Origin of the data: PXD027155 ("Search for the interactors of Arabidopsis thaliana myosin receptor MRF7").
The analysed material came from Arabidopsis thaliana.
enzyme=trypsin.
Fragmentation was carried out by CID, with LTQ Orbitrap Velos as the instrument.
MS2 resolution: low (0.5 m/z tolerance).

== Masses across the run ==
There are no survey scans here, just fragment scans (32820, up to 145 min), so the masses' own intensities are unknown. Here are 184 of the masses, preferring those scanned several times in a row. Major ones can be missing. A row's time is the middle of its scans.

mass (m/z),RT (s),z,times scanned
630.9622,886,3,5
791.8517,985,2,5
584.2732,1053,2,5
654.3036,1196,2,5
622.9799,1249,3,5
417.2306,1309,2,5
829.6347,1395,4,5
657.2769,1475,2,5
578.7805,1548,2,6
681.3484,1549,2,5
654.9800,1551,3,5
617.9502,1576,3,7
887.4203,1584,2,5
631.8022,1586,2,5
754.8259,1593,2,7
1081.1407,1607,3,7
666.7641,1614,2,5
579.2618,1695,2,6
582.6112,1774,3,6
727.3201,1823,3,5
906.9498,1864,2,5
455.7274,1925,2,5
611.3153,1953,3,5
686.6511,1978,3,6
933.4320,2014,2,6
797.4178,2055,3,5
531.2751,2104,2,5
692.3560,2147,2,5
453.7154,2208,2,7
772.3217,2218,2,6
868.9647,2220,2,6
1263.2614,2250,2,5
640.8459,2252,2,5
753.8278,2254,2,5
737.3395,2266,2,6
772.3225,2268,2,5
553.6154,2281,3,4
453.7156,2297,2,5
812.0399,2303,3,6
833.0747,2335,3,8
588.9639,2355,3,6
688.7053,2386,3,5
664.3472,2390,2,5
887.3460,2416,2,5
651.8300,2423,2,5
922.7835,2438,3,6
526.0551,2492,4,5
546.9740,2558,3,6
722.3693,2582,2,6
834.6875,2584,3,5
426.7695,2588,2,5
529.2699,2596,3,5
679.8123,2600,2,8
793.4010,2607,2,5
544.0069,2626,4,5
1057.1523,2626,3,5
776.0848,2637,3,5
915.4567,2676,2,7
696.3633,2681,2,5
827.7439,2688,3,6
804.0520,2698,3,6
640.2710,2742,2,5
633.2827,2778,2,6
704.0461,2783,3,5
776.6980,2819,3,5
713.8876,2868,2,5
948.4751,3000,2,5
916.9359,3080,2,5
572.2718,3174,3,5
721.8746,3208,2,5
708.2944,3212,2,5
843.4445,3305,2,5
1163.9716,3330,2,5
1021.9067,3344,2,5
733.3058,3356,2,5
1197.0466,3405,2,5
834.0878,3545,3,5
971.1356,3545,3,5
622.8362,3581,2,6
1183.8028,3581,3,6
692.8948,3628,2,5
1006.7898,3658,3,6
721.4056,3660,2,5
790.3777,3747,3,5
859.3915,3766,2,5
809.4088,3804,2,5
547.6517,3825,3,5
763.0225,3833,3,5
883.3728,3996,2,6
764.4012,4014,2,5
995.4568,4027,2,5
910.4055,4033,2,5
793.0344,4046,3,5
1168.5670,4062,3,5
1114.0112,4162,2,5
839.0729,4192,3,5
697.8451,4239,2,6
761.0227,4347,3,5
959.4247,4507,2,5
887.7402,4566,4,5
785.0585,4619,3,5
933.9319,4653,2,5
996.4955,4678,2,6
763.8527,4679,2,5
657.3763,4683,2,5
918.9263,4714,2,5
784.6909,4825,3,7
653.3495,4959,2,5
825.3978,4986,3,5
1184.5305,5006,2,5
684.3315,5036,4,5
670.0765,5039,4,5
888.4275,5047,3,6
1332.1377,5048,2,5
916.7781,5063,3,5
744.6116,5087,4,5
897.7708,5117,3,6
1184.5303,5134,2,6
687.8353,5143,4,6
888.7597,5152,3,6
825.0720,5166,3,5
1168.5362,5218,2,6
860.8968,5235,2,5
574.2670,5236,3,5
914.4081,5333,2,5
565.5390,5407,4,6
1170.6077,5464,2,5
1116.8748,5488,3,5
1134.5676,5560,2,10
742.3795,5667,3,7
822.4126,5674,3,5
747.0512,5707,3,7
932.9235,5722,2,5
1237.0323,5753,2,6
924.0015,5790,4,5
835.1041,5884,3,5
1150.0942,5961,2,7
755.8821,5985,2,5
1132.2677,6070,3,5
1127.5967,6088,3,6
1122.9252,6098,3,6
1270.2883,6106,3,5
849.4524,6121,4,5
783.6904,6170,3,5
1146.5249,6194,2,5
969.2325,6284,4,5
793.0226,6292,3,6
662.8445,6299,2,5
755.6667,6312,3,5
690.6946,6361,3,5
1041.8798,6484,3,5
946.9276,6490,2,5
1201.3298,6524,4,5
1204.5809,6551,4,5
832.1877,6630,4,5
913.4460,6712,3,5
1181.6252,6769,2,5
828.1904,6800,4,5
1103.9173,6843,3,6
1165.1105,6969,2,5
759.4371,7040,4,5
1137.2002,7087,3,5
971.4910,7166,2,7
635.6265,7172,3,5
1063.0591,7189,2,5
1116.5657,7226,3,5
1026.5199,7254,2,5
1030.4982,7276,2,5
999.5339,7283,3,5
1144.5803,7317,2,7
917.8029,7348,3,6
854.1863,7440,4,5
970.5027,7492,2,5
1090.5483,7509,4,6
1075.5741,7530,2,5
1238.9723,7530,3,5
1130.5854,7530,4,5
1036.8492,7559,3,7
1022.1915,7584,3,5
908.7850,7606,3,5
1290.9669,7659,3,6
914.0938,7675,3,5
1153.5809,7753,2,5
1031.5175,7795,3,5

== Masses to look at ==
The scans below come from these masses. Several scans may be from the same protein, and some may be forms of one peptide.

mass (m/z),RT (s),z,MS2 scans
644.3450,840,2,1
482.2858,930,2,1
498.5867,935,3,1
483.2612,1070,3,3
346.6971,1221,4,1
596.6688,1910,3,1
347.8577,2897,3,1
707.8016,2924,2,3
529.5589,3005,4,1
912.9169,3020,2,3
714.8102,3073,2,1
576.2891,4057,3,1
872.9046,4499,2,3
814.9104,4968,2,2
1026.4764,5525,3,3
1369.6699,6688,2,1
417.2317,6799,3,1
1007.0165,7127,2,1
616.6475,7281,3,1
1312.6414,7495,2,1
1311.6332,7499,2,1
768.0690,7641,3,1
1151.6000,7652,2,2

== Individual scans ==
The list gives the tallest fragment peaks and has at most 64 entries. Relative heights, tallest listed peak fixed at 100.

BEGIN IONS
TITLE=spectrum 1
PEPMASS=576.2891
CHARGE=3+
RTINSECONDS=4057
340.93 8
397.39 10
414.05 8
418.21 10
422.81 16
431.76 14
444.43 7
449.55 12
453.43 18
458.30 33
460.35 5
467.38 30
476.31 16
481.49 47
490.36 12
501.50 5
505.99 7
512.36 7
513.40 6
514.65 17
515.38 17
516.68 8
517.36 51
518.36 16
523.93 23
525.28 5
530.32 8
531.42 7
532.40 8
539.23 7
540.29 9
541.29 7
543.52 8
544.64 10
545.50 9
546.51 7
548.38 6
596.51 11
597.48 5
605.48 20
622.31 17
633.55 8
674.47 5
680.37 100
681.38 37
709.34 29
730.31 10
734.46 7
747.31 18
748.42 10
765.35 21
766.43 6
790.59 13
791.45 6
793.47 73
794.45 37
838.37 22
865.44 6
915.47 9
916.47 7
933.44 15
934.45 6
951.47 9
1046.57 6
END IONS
Annotation: nothing assigned
Best match: no peptide assigned

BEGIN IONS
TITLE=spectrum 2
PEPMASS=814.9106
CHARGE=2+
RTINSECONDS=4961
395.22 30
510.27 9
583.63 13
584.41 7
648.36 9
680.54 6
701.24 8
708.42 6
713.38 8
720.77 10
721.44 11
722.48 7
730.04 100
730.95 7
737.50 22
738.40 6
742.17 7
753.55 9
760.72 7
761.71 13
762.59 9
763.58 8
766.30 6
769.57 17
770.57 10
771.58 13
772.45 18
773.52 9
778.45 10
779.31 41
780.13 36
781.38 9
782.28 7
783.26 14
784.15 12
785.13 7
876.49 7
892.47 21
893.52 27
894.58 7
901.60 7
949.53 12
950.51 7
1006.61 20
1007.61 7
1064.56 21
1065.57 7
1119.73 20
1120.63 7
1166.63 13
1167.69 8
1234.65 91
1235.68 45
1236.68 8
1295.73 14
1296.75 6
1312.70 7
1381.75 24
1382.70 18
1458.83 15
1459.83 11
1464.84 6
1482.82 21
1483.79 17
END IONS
Annotation: 395.22 y3, 510.27 y4, 648.36 y11++, 680.54 y6, 708.42 a6, 730.04 y12++, 737.50 y7, 738.40 y7 isotope, 779.31 y13++, 876.49 y8-NH3, 892.47 b7, 893.52 y8, 894.58 y8 isotope, 949.53 b8, 950.51 b8 isotope, 1006.61 y9, 1007.61 y9 isotope, 1119.73 b10, 1120.63 b10 isotope, 1166.63 y10, 1167.69 y10 isotope, 1234.65 b11, 1235.68 b11 isotope, 1295.73 y11, 1296.75 y11 isotope, 1381.75 b12, 1382.70 b12 isotope, 1458.83 y12, 1459.83 y12 isotope, 1464.84 b13-H2O, 1482.82 b13, 1483.79 b13 isotope
Best match: AVYEC[Carbamidomethyl]LRGGLDFTK, probability 99%

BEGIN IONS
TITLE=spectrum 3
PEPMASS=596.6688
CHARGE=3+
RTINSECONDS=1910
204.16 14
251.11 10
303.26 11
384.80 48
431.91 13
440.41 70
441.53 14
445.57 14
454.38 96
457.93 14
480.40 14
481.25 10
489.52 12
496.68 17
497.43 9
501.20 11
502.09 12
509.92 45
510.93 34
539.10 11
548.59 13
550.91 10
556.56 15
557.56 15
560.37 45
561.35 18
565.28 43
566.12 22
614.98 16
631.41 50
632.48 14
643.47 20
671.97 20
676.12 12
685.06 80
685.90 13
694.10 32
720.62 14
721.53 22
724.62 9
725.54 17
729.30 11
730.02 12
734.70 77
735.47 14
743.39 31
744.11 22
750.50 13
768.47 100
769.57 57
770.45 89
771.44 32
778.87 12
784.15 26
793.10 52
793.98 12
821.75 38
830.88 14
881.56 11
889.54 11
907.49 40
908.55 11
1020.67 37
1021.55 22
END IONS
Annotation: 204.16 y2, 303.26 y3, 384.80 y8++, 454.38 b4 or b9++, 509.92 y10++, 560.37 y6, 561.35 y6 isotope, 614.98 b12++, 631.41 y7, 632.48 y7 isotope, 643.47 b13++, 685.06 b14-H2O++, 694.10 b14++, 724.62 y15++, 743.39 b15++, 750.50 y8-H2O, 768.47 y8, 769.57 y8 isotope, 770.45 b8, 771.44 b8 isotope, 784.15 b16-H2O++, 793.10 b16++, 821.75 b17++, 881.56 y9, 889.54 b9-H2O, 907.49 b9, 908.55 b9 isotope, 1020.67 b10, 1021.55 b10 isotope
Best match: ALRLSGGDHIHAGTVVGK, probability 99%

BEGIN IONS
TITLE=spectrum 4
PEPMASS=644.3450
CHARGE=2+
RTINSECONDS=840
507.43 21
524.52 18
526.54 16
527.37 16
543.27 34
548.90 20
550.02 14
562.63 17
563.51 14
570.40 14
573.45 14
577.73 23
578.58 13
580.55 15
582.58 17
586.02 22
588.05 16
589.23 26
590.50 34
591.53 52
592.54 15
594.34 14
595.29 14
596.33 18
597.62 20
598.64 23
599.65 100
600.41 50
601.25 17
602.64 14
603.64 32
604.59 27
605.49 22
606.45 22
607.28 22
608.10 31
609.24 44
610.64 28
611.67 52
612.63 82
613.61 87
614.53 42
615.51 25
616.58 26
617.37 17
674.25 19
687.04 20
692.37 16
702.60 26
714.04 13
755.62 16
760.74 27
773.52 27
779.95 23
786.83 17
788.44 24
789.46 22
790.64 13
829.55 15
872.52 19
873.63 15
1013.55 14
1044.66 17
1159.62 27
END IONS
Annotation: 573.45 y5, 580.55 y11++, 596.33 b6-H2O, 674.25 y6, 773.52 y7, 872.52 y8, 1044.66 b10, 1159.62 y11
Best match: KSEAVVTEEAPK, probability 75%

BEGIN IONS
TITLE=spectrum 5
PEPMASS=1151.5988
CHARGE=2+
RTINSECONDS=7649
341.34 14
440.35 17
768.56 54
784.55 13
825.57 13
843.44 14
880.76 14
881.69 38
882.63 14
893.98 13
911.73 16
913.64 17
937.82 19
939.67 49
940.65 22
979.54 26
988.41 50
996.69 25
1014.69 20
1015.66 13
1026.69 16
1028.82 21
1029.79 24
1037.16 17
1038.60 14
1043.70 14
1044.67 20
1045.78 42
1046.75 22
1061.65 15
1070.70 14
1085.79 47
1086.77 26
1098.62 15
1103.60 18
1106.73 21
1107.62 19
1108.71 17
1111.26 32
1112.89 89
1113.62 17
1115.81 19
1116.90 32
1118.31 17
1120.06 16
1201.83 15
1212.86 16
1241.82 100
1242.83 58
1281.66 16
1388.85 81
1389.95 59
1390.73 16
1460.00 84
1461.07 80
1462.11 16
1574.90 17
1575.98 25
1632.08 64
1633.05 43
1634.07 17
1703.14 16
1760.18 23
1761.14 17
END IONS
Annotation: 341.34 y3, 440.35 y4, 768.56 y7, 825.57 b9-H2O, 880.76 y18++, 881.69 y8, 882.63 y8 isotope, 937.82 y19++, 988.41 y20++, 1028.82 y9, 1043.70 b11-H2O, 1044.67 b11-NH3, 1045.78 y21++, 1061.65 b11, 1085.79 y10, 1086.77 y10 isotope, 1241.82 y12, 1242.83 y12 isotope, 1388.85 y13, 1389.95 y13 isotope, 1460.00 y14, 1461.07 y14 isotope, 1574.90 y15, 1632.08 y16, 1633.05 y16 isotope, 1703.14 y17, 1760.18 y18, 1761.14 y18 isotope
Best match: LVDTNGAGDAFVGGFLSQLVHGK, probability 98%

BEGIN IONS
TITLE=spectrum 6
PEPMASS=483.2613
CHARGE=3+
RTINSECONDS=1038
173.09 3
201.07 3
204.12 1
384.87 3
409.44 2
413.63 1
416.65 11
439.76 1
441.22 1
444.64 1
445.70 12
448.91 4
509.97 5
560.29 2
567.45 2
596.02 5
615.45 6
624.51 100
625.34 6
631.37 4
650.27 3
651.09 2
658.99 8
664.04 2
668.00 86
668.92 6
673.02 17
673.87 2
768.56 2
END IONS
Compared with scan 3, this peptide measures about 340.22 Da lighter. Shared peaks include that scan's y2, y6, y7, y8, y8++ and y10++.
Annotation: 173.09 a2, 201.07 b2, 204.12 y2, 384.87 y8++, 409.44 b8++, 416.65 y13+++, 445.70 y14+++, 509.97 y10++, 560.29 y6, 567.45 y11++, 596.02 y12++, 615.45 y13-H2O++, 624.51 y13++, 631.37 y7, 658.99 y14-H2O++, 668.00 y14++, 768.56 y8
Best match: LSGGDHIHAGTVVGK, probability 99%

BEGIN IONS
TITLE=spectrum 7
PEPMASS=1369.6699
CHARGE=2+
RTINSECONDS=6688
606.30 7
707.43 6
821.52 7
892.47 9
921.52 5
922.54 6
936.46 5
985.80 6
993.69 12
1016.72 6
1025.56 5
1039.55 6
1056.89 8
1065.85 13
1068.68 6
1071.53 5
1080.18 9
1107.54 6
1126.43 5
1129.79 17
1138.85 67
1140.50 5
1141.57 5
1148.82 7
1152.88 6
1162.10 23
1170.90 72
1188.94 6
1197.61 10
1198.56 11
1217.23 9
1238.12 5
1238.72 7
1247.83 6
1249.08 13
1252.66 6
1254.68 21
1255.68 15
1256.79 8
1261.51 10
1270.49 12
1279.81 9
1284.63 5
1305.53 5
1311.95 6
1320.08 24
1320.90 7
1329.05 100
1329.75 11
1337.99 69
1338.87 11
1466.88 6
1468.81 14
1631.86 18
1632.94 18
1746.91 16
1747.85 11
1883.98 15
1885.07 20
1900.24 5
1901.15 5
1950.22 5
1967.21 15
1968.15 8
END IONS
Annotation: 606.30 y5, 707.43 y6, 821.52 y7, 892.47 y8, 993.69 y9, 1065.85 y19++, 1107.54 b10, 1140.50 y10, 1170.90 y21++, 1197.61 y11, 1249.08 y23++, 1252.66 b11-H2O, 1254.68 y12, 1255.68 y12 isotope, 1466.88 b13-H2O, 1468.81 y14, 1631.86 y15, 1632.94 y15 isotope, 1746.91 y16, 1747.85 y16 isotope, 1883.98 y17, 1885.07 y17 isotope
Best match: ELGVPIVM[Oxidation]HDYLTGGFTANTSLSHY, probability 99%

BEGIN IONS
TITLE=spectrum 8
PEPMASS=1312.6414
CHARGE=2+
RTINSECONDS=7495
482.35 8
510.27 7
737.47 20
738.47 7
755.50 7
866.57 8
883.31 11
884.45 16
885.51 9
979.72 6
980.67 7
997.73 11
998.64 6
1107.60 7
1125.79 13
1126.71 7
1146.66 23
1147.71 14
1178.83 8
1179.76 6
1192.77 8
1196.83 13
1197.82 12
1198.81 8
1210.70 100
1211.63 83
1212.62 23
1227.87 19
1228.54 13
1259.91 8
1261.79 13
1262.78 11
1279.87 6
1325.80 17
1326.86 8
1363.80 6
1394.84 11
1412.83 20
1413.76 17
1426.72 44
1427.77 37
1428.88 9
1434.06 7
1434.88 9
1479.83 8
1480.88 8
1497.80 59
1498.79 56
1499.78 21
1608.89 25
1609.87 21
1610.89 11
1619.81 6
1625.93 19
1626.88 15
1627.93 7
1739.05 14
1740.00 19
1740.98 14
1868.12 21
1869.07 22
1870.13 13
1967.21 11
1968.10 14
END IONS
Annotation: 510.27 b5-H2O, 737.47 b7-H2O, 755.50 b7, 884.45 b8, 885.51 b8 isotope, 979.72 b9-H2O, 980.67 b9-NH3, 997.73 b9, 998.64 b9 isotope, 1107.60 b10-H2O, 1125.79 b10, 1126.71 b10 isotope, 1178.83 b11-H2O, 1192.77 y10-H2O, 1196.83 b11, 1197.82 b11 isotope, 1210.70 y10, 1211.63 y10 isotope, 1279.87 b12-H2O, 1325.80 y11, 1326.86 y11 isotope, 1394.84 b13-H2O, 1412.83 b13, 1413.76 b13 isotope, 1426.72 y12, 1427.77 y12 isotope, 1479.83 y13-H2O, 1497.80 y13, 1498.79 y13 isotope, 1608.89 y14-NH3, 1609.87 y14-NH3 isotope, 1625.93 y14, 1626.88 y14 isotope, 1739.05 y15, 1740.00 b16, 1740.98 b16 isotope, 1868.12 y16, 1967.21 y17, 1968.10 y17 isotope
Best match: ELDGIQVELQATDPTEM[Oxidation]DLDVFK at M+2, probability 90%

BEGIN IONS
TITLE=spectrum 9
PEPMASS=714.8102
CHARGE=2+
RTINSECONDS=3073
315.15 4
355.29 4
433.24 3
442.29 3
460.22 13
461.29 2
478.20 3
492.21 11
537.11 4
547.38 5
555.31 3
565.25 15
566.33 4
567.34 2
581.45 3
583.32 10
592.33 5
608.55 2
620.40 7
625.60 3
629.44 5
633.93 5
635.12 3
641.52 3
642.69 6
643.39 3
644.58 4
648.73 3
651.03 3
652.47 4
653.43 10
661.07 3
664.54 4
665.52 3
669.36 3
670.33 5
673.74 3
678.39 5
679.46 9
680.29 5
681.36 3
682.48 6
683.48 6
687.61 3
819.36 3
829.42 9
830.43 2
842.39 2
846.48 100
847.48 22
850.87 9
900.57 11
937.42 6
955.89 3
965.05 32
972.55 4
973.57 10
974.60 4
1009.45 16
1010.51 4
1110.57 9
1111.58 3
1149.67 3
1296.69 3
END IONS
Annotation: 460.22 b8-H2O++, 492.21 y4, 555.31 a5, 565.25 b5-H2O, 566.33 b5-H2O isotope, 583.32 b5, 620.40 y5, 680.29 b6, 681.36 b6 isotope, 829.42 y7-NH3, 830.43 y7-NH3 isotope, 846.48 y7, 847.48 y7 isotope, 937.42 b8, 1009.45 y8, 1010.51 y8 isotope, 1110.57 y9, 1111.58 y9 isotope, 1149.67 b10, 1296.69 b11
Best match: SGC[Propionamide]TYPEKPDFN, probability 90%

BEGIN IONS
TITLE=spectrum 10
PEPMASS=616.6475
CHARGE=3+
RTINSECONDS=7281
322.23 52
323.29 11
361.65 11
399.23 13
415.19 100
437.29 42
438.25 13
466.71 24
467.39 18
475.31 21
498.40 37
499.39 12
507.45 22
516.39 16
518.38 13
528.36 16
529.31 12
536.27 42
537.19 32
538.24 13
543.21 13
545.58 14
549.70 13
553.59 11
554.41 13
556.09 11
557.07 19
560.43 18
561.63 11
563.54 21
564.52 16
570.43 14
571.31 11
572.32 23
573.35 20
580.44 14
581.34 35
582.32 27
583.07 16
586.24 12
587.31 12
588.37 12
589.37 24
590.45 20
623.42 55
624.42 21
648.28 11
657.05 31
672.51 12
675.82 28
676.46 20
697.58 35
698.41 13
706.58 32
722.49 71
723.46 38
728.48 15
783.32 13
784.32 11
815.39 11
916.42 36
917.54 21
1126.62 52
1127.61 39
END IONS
Annotation: 322.23 y2, 399.23 b4, 437.29 y3, 438.25 y3 isotope, 498.40 b5, 499.39 b5 isotope, 507.45 b9++, 518.38 y4-H2O, 536.27 y4, 623.42 y5, 624.42 y5 isotope, 657.05 b12++, 672.51 b6, 675.82 y11++, 697.58 b13-H2O++, 706.58 b13++, 722.49 y6, 723.46 y6 isotope, 916.42 b8, 917.54 b8 isotope, 1126.62 b10, 1127.61 b10 isotope
Best match: GILDVC[Propionamide]DEPLVSVDFR, probability 85%

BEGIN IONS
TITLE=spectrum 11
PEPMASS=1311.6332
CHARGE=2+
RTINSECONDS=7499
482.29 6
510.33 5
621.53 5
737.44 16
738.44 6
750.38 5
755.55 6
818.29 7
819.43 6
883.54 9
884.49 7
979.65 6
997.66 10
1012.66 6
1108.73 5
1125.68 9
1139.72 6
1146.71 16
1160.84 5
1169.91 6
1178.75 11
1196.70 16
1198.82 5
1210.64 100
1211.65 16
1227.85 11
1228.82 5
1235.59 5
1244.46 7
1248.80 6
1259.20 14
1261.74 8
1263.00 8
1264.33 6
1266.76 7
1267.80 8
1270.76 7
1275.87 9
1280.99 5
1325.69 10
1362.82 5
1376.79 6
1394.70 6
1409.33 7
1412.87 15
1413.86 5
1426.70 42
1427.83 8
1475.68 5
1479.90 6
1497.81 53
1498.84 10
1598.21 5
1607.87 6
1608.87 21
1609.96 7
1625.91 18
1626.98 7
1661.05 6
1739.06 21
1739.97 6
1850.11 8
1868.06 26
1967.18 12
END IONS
Annotation: 510.33 b5-H2O, 621.53 y5, 737.44 b7-H2O, 755.55 b7, 883.54 y7, 979.65 b9-H2O, 997.66 b9, 1012.66 y8, 1108.73 b10-NH3, 1125.68 b10, 1178.75 b11-H2O, 1196.70 b11, 1210.64 y10, 1211.65 y10 isotope, 1325.69 y11, 1394.70 b13-H2O, 1412.87 b13, 1413.86 b13 isotope, 1426.70 y12, 1427.83 y12 isotope, 1479.90 y13-H2O, 1497.81 y13, 1498.84 y13 isotope, 1607.87 y14-H2O, 1608.87 y14-NH3, 1609.96 y14-NH3 isotope, 1625.91 y14, 1626.98 y14 isotope, 1739.06 y15, 1739.97 b16, 1868.06 y16, 1967.18 y17
Best match: ELDGIQVELQATDPTEM[Oxidation]DLDVFK, probability 99%

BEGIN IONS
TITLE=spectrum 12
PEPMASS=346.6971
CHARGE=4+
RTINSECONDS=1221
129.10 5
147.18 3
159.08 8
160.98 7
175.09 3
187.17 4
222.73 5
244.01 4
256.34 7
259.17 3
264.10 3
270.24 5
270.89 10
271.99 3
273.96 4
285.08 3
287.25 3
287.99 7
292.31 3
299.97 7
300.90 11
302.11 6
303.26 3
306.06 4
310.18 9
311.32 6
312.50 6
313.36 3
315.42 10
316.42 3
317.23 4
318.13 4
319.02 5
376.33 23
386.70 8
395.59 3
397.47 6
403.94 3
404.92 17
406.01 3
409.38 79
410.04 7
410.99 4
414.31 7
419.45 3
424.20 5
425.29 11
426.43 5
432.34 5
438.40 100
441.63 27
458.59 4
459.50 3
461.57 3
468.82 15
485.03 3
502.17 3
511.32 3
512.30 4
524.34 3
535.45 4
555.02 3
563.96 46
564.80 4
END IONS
Annotation: 147.18 y1, 159.08 b2, 310.18 y2, 315.42 b4, 376.33 y10+++, 409.38 b9++ or y11+++, 438.40 y12+++, 563.96 y10++
Best match: ASVGFKAGVKEYK, probability 99%

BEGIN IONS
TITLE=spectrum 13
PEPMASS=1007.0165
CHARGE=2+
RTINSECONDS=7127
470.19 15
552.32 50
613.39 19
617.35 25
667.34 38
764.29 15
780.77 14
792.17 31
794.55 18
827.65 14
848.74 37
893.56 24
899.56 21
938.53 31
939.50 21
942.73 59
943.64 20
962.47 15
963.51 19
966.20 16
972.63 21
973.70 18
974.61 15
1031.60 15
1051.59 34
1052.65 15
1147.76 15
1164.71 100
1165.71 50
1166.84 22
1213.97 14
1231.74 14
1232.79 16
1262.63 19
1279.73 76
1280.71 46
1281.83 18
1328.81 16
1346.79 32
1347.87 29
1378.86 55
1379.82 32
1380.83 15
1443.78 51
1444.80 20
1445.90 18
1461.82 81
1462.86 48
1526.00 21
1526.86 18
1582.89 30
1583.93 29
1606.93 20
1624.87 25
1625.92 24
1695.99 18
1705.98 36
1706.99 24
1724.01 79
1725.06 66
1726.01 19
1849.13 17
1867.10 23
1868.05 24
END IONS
Annotation: 552.32 y4, 617.35 b6-H2O, 667.34 y5, 792.17 y13++, 848.74 y14++, 938.53 y7, 939.50 y7 isotope, 942.73 y16++, 962.47 b9, 1051.59 y8, 1052.65 y8 isotope, 1147.76 y9-NH3, 1164.71 y9, 1165.71 y9 isotope, 1231.74 b11, 1262.63 y10-NH3, 1279.73 y10, 1280.71 y10 isotope, 1328.81 b12-H2O, 1346.79 b12, 1347.87 b12 isotope, 1378.86 y11, 1379.82 y11 isotope, 1443.78 b13-H2O, 1461.82 b13, 1462.86 b13 isotope, 1526.00 y12, 1526.86 y12 isotope, 1582.89 y13, 1583.93 y13 isotope, 1606.93 b14-H2O, 1624.87 b14, 1625.92 b14 isotope, 1695.99 y14, 1705.98 b15-H2O, 1706.99 b15-H2O isotope, 1724.01 b15, 1725.06 b15 isotope, 1867.10 b16 or y16-NH3
Best match: ESTLGFVDLLRDDYVE[Methyl]K, probability 90%

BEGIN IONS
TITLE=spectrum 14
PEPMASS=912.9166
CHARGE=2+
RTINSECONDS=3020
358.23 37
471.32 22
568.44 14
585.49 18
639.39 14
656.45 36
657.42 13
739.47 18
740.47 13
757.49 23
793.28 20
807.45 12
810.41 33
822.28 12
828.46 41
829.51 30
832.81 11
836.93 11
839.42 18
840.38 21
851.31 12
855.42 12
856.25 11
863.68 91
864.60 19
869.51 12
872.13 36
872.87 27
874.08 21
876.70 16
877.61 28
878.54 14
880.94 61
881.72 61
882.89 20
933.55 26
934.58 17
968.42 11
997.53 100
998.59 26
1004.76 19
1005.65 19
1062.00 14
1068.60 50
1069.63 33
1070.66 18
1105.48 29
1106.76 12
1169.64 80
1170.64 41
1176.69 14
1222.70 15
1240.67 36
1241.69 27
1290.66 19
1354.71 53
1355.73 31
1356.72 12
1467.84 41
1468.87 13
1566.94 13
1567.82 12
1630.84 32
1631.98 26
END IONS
Annotation: 358.23 b3, 471.32 b4, 568.44 b5-NH3, 585.49 b5 or y10++, 639.39 b6-NH3, 656.45 b6, 657.42 b6 isotope, 739.47 b7-H2O, 757.49 b7, 810.41 b8-H2O, 828.46 b8, 839.42 y6, 997.53 y8, 998.59 y8 isotope, 1068.60 y9, 1069.63 y9 isotope, 1169.64 y10, 1170.64 y10 isotope, 1240.67 y11, 1241.69 y11 isotope, 1354.71 y12, 1355.73 y12 isotope, 1467.84 y13, 1468.87 y13 isotope, 1630.84 y14, 1631.98 y14 isotope
Best match: GHYLNATAGTC[Propionamide]EEM[Oxidation]IK, probability 35% / GHYLNATAGTC[Propionamide]EEM[Oxidation]LK, probability 35%
These differ only by I and L, which have the same mass.

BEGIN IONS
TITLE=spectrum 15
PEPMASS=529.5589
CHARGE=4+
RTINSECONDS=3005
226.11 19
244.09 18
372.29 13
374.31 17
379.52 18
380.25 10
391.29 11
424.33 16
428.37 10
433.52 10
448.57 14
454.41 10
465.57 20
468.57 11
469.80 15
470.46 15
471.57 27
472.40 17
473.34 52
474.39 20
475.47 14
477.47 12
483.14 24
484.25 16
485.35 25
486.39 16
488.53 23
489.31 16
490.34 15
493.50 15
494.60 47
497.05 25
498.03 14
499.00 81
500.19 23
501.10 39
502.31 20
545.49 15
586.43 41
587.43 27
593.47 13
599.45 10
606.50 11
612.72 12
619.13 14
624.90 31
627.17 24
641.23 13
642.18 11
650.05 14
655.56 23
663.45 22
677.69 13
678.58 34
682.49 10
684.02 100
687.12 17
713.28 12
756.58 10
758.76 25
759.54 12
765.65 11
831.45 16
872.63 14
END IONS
Annotation: 226.11 b2-H2O or y2-H2O, 244.09 b2 or y2, 372.29 y3, 485.35 y4, 586.43 y5, 593.47 b10++, 599.45 b5, 624.90 y16+++ or b16+++, 650.05 b11++, 677.69 y12++, 678.58 b12++, 765.65 b13++, 872.63 b15++
Best match: DKLNKYGRPLLGC[Propionamide]TIKPK, probability 90%

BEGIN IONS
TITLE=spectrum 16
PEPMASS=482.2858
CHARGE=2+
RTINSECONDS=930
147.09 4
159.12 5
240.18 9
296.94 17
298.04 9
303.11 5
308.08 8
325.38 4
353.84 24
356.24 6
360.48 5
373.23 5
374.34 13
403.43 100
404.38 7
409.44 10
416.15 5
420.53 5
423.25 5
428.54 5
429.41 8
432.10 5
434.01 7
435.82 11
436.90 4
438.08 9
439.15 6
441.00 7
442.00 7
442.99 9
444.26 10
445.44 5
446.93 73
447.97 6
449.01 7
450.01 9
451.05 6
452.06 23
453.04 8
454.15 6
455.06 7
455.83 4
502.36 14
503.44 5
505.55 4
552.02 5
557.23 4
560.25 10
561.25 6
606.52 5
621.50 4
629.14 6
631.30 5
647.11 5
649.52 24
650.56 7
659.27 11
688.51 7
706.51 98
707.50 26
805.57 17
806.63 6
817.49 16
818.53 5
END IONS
Relative to scan 12, the neutral mass is about 420.20 Da lighter. Recurring here: scan 12's b2 and y1. Shifted by that mass, divided by the ion's charge: that scan's y10++ to 353.84 (y7++ here).
Annotation: 147.09 y1, 159.12 b2, 240.18 b3-H2O, 353.84 y7++, 374.34 y4, 403.43 y8++, 409.44 b9++, 444.26 b5-H2O, 446.93 y9++, 502.36 y5, 503.44 y5 isotope, 649.52 y6, 650.56 y6 isotope, 688.51 y7-H2O, 706.51 y7, 707.50 y7 isotope, 805.57 y8, 806.63 y8 isotope, 817.49 b9, 818.53 b9 isotope
Best match: ASVGFKAGVK, probability 99%

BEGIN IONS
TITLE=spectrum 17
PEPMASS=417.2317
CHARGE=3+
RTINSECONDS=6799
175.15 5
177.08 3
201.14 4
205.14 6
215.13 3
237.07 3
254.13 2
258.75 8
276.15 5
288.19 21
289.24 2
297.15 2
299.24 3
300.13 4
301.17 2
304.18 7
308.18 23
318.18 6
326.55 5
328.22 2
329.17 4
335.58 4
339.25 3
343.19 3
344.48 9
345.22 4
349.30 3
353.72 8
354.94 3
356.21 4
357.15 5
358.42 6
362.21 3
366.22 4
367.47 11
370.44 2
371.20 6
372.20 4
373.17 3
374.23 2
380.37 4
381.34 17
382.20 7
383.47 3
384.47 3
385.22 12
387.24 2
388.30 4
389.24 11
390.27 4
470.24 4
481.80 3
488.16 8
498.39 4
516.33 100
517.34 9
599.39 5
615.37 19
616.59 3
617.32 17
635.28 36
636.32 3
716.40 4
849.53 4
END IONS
Against scan 13, the neutral mass is about 763.35 Da lighter. Shifted by that mass: that scan's y7 to 175.15 (y1 here), y8 to 288.19 (y2 here), y10 to 516.33 (y4 here), y11 to 615.37 (y5 here).
Annotation: 175.15 y1, 258.75 y4++, 288.19 y2, 300.13 b3-H2O, 308.18 y5++, 367.47 b7++, 470.24 b5-H2O, 488.16 b5, 516.33 y4, 615.37 y5, 617.32 b6-H2O, 635.28 b6, 636.32 b6 isotope
Best match: ESTLGFVDLLR, probability 99%

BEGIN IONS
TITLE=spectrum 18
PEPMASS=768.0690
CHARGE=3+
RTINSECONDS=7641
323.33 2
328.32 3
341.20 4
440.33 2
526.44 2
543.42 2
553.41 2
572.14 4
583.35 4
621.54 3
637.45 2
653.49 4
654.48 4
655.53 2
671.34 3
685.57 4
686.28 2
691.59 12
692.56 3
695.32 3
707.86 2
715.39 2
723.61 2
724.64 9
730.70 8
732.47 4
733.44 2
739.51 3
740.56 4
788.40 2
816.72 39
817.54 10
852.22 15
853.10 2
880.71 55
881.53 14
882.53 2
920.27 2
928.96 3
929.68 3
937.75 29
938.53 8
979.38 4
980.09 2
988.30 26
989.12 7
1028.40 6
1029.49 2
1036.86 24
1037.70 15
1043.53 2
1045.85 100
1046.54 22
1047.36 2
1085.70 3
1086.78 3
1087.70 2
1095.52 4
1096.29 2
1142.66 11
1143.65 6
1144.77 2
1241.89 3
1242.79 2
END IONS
Same neutral mass as scan 5, at another charge and at about the same time. Recurring here: that scan's y3, y4, y10, y12, y18++, y19++, y20++ and y21++.
Annotation: 328.32 b3, 341.20 y3, 440.33 y4, 553.41 y5, 583.35 b6-NH3, 621.54 y12++, 671.34 b7, 691.59 y21-H2O+++, 724.64 y22-H2O+++, 816.72 y16++, 852.22 y17++, 880.71 y18++, 937.75 y19++, 988.30 y20++, 1036.86 y21-H2O++ or y21-NH3++, 1045.85 y21++, 1085.70 y10, 1086.78 y10 isotope, 1142.66 y11, 1143.65 y11 isotope, 1241.89 y12, 1242.79 y12 isotope
Best match: LVDTNGAGDAFVGGFLSQLVHGK, probability 99%

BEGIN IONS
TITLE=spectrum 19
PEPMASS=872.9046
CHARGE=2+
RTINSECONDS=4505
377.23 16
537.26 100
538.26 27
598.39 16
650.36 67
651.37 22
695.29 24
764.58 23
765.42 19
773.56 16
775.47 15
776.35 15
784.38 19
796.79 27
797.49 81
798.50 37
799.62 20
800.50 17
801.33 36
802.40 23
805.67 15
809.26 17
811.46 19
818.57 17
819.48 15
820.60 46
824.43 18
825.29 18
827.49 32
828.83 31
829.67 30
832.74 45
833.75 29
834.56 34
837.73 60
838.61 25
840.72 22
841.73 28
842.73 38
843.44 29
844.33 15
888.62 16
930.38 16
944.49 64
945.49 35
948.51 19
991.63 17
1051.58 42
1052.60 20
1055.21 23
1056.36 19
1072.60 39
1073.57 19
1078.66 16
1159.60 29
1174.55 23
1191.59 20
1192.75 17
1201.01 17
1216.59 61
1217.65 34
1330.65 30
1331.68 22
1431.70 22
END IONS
Annotation: 377.23 y3, 537.26 y4, 538.26 y4 isotope, 650.36 y5, 651.37 y5 isotope, 773.56 y13++, 784.38 b9-NH3, 797.49 y6, 798.50 y6 isotope, 801.33 b9, 802.40 b9 isotope, 837.73 y15++, 930.38 b10-H2O, 944.49 y7, 945.49 y7 isotope, 948.51 b10, 1072.60 y8, 1073.57 y8 isotope, 1159.60 y9, 1191.59 b12-NH3, 1192.75 b12-NH3 isotope, 1216.59 y10, 1217.65 y10 isotope, 1330.65 y11, 1331.68 y11 isotope, 1431.70 y12
Best match: AGANTNGSQFFIC[Carbamidomethyl]TEK, probability 99%

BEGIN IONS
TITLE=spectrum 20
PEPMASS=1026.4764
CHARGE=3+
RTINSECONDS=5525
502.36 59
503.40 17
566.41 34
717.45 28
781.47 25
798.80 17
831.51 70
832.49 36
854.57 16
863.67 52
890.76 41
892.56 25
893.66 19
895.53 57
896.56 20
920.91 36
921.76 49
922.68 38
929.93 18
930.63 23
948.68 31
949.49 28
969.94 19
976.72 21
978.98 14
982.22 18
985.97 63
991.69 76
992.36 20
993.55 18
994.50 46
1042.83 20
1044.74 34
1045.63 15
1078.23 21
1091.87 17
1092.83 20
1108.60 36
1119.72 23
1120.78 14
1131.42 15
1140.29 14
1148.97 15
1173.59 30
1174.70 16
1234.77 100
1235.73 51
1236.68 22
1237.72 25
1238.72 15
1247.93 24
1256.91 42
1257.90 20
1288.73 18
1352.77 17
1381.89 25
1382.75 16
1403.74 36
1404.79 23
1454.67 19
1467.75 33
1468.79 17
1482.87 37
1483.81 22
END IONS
Compared with scan 2, this peptide measures about 1448.60 Da heavier. Recurring here: scan 2's b7, b10, b11, b12 and b13.
Annotation: 566.41 y4, 781.47 y6, 798.80 y13++, 854.57 b15-H2O++, 863.67 b15++, 892.56 b7, 895.53 y7, 896.56 y7 isotope, 920.91 b16++, 969.94 y24+++, 994.50 y8, 1042.83 b18++, 1108.60 y9, 1119.72 b10, 1120.78 b10 isotope, 1140.29 b20-H2O++, 1234.77 b11, 1235.73 b11 isotope, 1237.72 y10, 1238.72 y10 isotope, 1247.93 b22-H2O++, 1256.91 b22++, 1352.77 y11, 1381.89 b12, 1382.75 b12 isotope, 1467.75 y12, 1468.79 y12 isotope, 1482.87 b13, 1483.81 b13 isotope
Best match: AVYEC[Carbamidomethyl]LRGGLDFTKDDENVNSQPFM[Oxidation]R, probability 99%

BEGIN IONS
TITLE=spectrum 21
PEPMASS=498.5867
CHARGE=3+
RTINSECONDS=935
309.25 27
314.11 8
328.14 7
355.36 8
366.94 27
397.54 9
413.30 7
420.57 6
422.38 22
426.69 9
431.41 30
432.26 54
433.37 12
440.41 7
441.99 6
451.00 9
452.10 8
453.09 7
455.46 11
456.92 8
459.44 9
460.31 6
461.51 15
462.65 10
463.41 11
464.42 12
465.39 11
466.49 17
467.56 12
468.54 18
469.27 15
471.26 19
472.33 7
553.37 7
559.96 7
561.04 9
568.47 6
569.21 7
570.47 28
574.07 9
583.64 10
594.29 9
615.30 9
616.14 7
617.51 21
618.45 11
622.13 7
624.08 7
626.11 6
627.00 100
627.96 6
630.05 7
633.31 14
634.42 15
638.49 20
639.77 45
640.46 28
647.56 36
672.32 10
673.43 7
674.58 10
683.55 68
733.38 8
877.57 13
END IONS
Annotation: 432.26 y3, 433.37 y3 isotope, 553.37 y9++, 627.00 y10++, 647.56 b5, 674.58 b11++ or y11-H2O++, 683.55 y11++, 733.38 y5
Best match: KLFEEGGDWERK, probability 30% / NTETNATEAKVEGK at M+2, probability 20%
The fragments do not clearly separate these candidates.

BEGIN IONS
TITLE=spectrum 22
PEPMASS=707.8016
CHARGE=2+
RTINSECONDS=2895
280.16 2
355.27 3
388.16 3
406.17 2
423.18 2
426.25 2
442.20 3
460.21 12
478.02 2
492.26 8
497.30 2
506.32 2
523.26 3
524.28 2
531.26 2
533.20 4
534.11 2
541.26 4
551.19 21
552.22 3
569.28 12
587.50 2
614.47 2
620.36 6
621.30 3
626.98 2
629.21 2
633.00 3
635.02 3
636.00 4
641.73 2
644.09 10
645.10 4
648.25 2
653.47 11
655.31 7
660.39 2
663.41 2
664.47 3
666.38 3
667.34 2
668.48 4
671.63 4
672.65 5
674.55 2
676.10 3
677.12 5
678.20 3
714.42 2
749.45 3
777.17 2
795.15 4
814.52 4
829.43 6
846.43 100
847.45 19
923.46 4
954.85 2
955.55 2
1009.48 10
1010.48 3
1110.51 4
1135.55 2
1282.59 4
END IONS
Compared with scan 9, the neutral mass is about 14.02 Da lighter. Recurring here: scan 9's y4, y5, y7, y8 and y9. Moved by the same mass: that scan's b5 to 569.28, b6 to 666.38, b8 to 923.46, b10 to 1135.55, b11 to 1282.59.
Annotation: 280.16 y2, 388.16 b4-H2O, 406.17 b4, 492.26 y4, 541.26 a5, 551.19 b5-H2O, 569.28 b5, 620.36 y5, 621.30 y5 isotope, 648.25 b6-H2O, 664.47 y11++, 666.38 b6, 749.45 y6, 829.43 y7-NH3, 846.43 y7, 847.45 y7 isotope, 923.46 b8, 1009.48 y8, 1010.48 y8 isotope, 1110.51 y9, 1135.55 b10, 1282.59 b11
Best match: SGC[Carbamidomethyl]TYPEKPDFN, probability 99%

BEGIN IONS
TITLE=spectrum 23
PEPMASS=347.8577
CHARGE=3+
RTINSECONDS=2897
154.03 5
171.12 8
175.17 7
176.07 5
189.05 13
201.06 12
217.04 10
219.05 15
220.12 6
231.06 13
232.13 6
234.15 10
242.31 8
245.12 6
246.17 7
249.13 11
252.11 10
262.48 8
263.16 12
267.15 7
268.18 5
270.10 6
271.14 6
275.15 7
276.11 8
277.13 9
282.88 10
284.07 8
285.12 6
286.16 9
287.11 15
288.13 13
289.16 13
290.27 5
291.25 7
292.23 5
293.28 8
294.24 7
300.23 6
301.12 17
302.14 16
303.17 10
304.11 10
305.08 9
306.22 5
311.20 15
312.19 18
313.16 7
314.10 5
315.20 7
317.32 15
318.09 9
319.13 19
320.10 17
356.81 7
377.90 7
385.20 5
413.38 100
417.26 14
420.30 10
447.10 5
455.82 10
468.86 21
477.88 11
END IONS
Annotation: 189.05 a2, 217.04 b2, 234.15 y2 or b4++, 312.19 b3-H2O, 413.38 y7++, 477.88 y8++
Best match: SELHDLLSK, probability 90%

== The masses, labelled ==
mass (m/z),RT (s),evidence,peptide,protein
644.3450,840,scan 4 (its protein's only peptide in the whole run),KSEAVVTEEAPK (uncertain),"PATL4, if the peptide is right (rests on one peptide)"
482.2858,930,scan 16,ASVGFKAGVK,rbcL
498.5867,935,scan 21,KLFEEGGDWERK (only a guess),-
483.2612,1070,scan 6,LSGGDHIHAGTVVGK,rbcL
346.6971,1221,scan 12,ASVGFKAGVKEYK,rbcL
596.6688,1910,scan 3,ALRLSGGDHIHAGTVVGK,rbcL
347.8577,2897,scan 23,SELHDLLSK,ARL8A (or a close relative)
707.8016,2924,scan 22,SGC[Carbamidomethyl]TYPEKPDFN,ADK1 (or a close relative)
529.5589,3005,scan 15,DKLNKYGRPLLGC[Propionamide]TIKPK,rbcL
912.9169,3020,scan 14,GHYLNATAGTC[Propionamide]EEM[Oxidation]IK (only a guess),"rbcL (or a close relative), if the peptide is right"
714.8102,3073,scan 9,SGC[Propionamide]TYPEKPDFN,ADK1 (or a close relative)
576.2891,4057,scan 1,unknown,-
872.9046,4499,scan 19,AGANTNGSQFFIC[Carbamidomethyl]TEK,CYP19-1
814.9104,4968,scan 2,AVYEC[Carbamidomethyl]LRGGLDFTK,rbcL
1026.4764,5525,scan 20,AVYEC[Carbamidomethyl]LRGGLDFTKDDENVNSQPFM[Oxidation]R,rbcL
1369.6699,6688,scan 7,ELGVPIVM[Oxidation]HDYLTGGFTANTSLSHY,rbcL
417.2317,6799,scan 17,ESTLGFVDLLR,rbcL
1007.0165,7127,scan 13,ESTLGFVDLLRDDYVE[Methyl]K,rbcL
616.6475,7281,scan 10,GILDVC[Propionamide]DEPLVSVDFR,GAPA1 (or a close relative)
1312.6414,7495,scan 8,ELDGIQVELQATDPTEM[Oxidation]DLDVFK at M+2,ADF3
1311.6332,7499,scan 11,ELDGIQVELQATDPTEM[Oxidation]DLDVFK,ADF3
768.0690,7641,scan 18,LVDTNGAGDAFVGGFLSQLVHGK,ADK1
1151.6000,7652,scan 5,LVDTNGAGDAFVGGFLSQLVHGK,ADK1

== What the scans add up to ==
- Scans 2, 3, 6, 7, 12, 13, 15, 16, 17 and 20: 10 peptides of Ribulose bisphosphate carboxylase large chain (rbcL, O03042). These scans cover residues 9-21, 160-177, 188-213, 259-283, 317-334 and 340-356 of its 479 residues. Scan 14 may belong here too.
- Scans 5, 9, 18 and 22: 2 peptides of Adenosine kinase 1 (ADK1, Q9SF85). These scans cover residues 291-313 and 333-344 of its 344 residues. 1 of the peptides could also come from a close relative.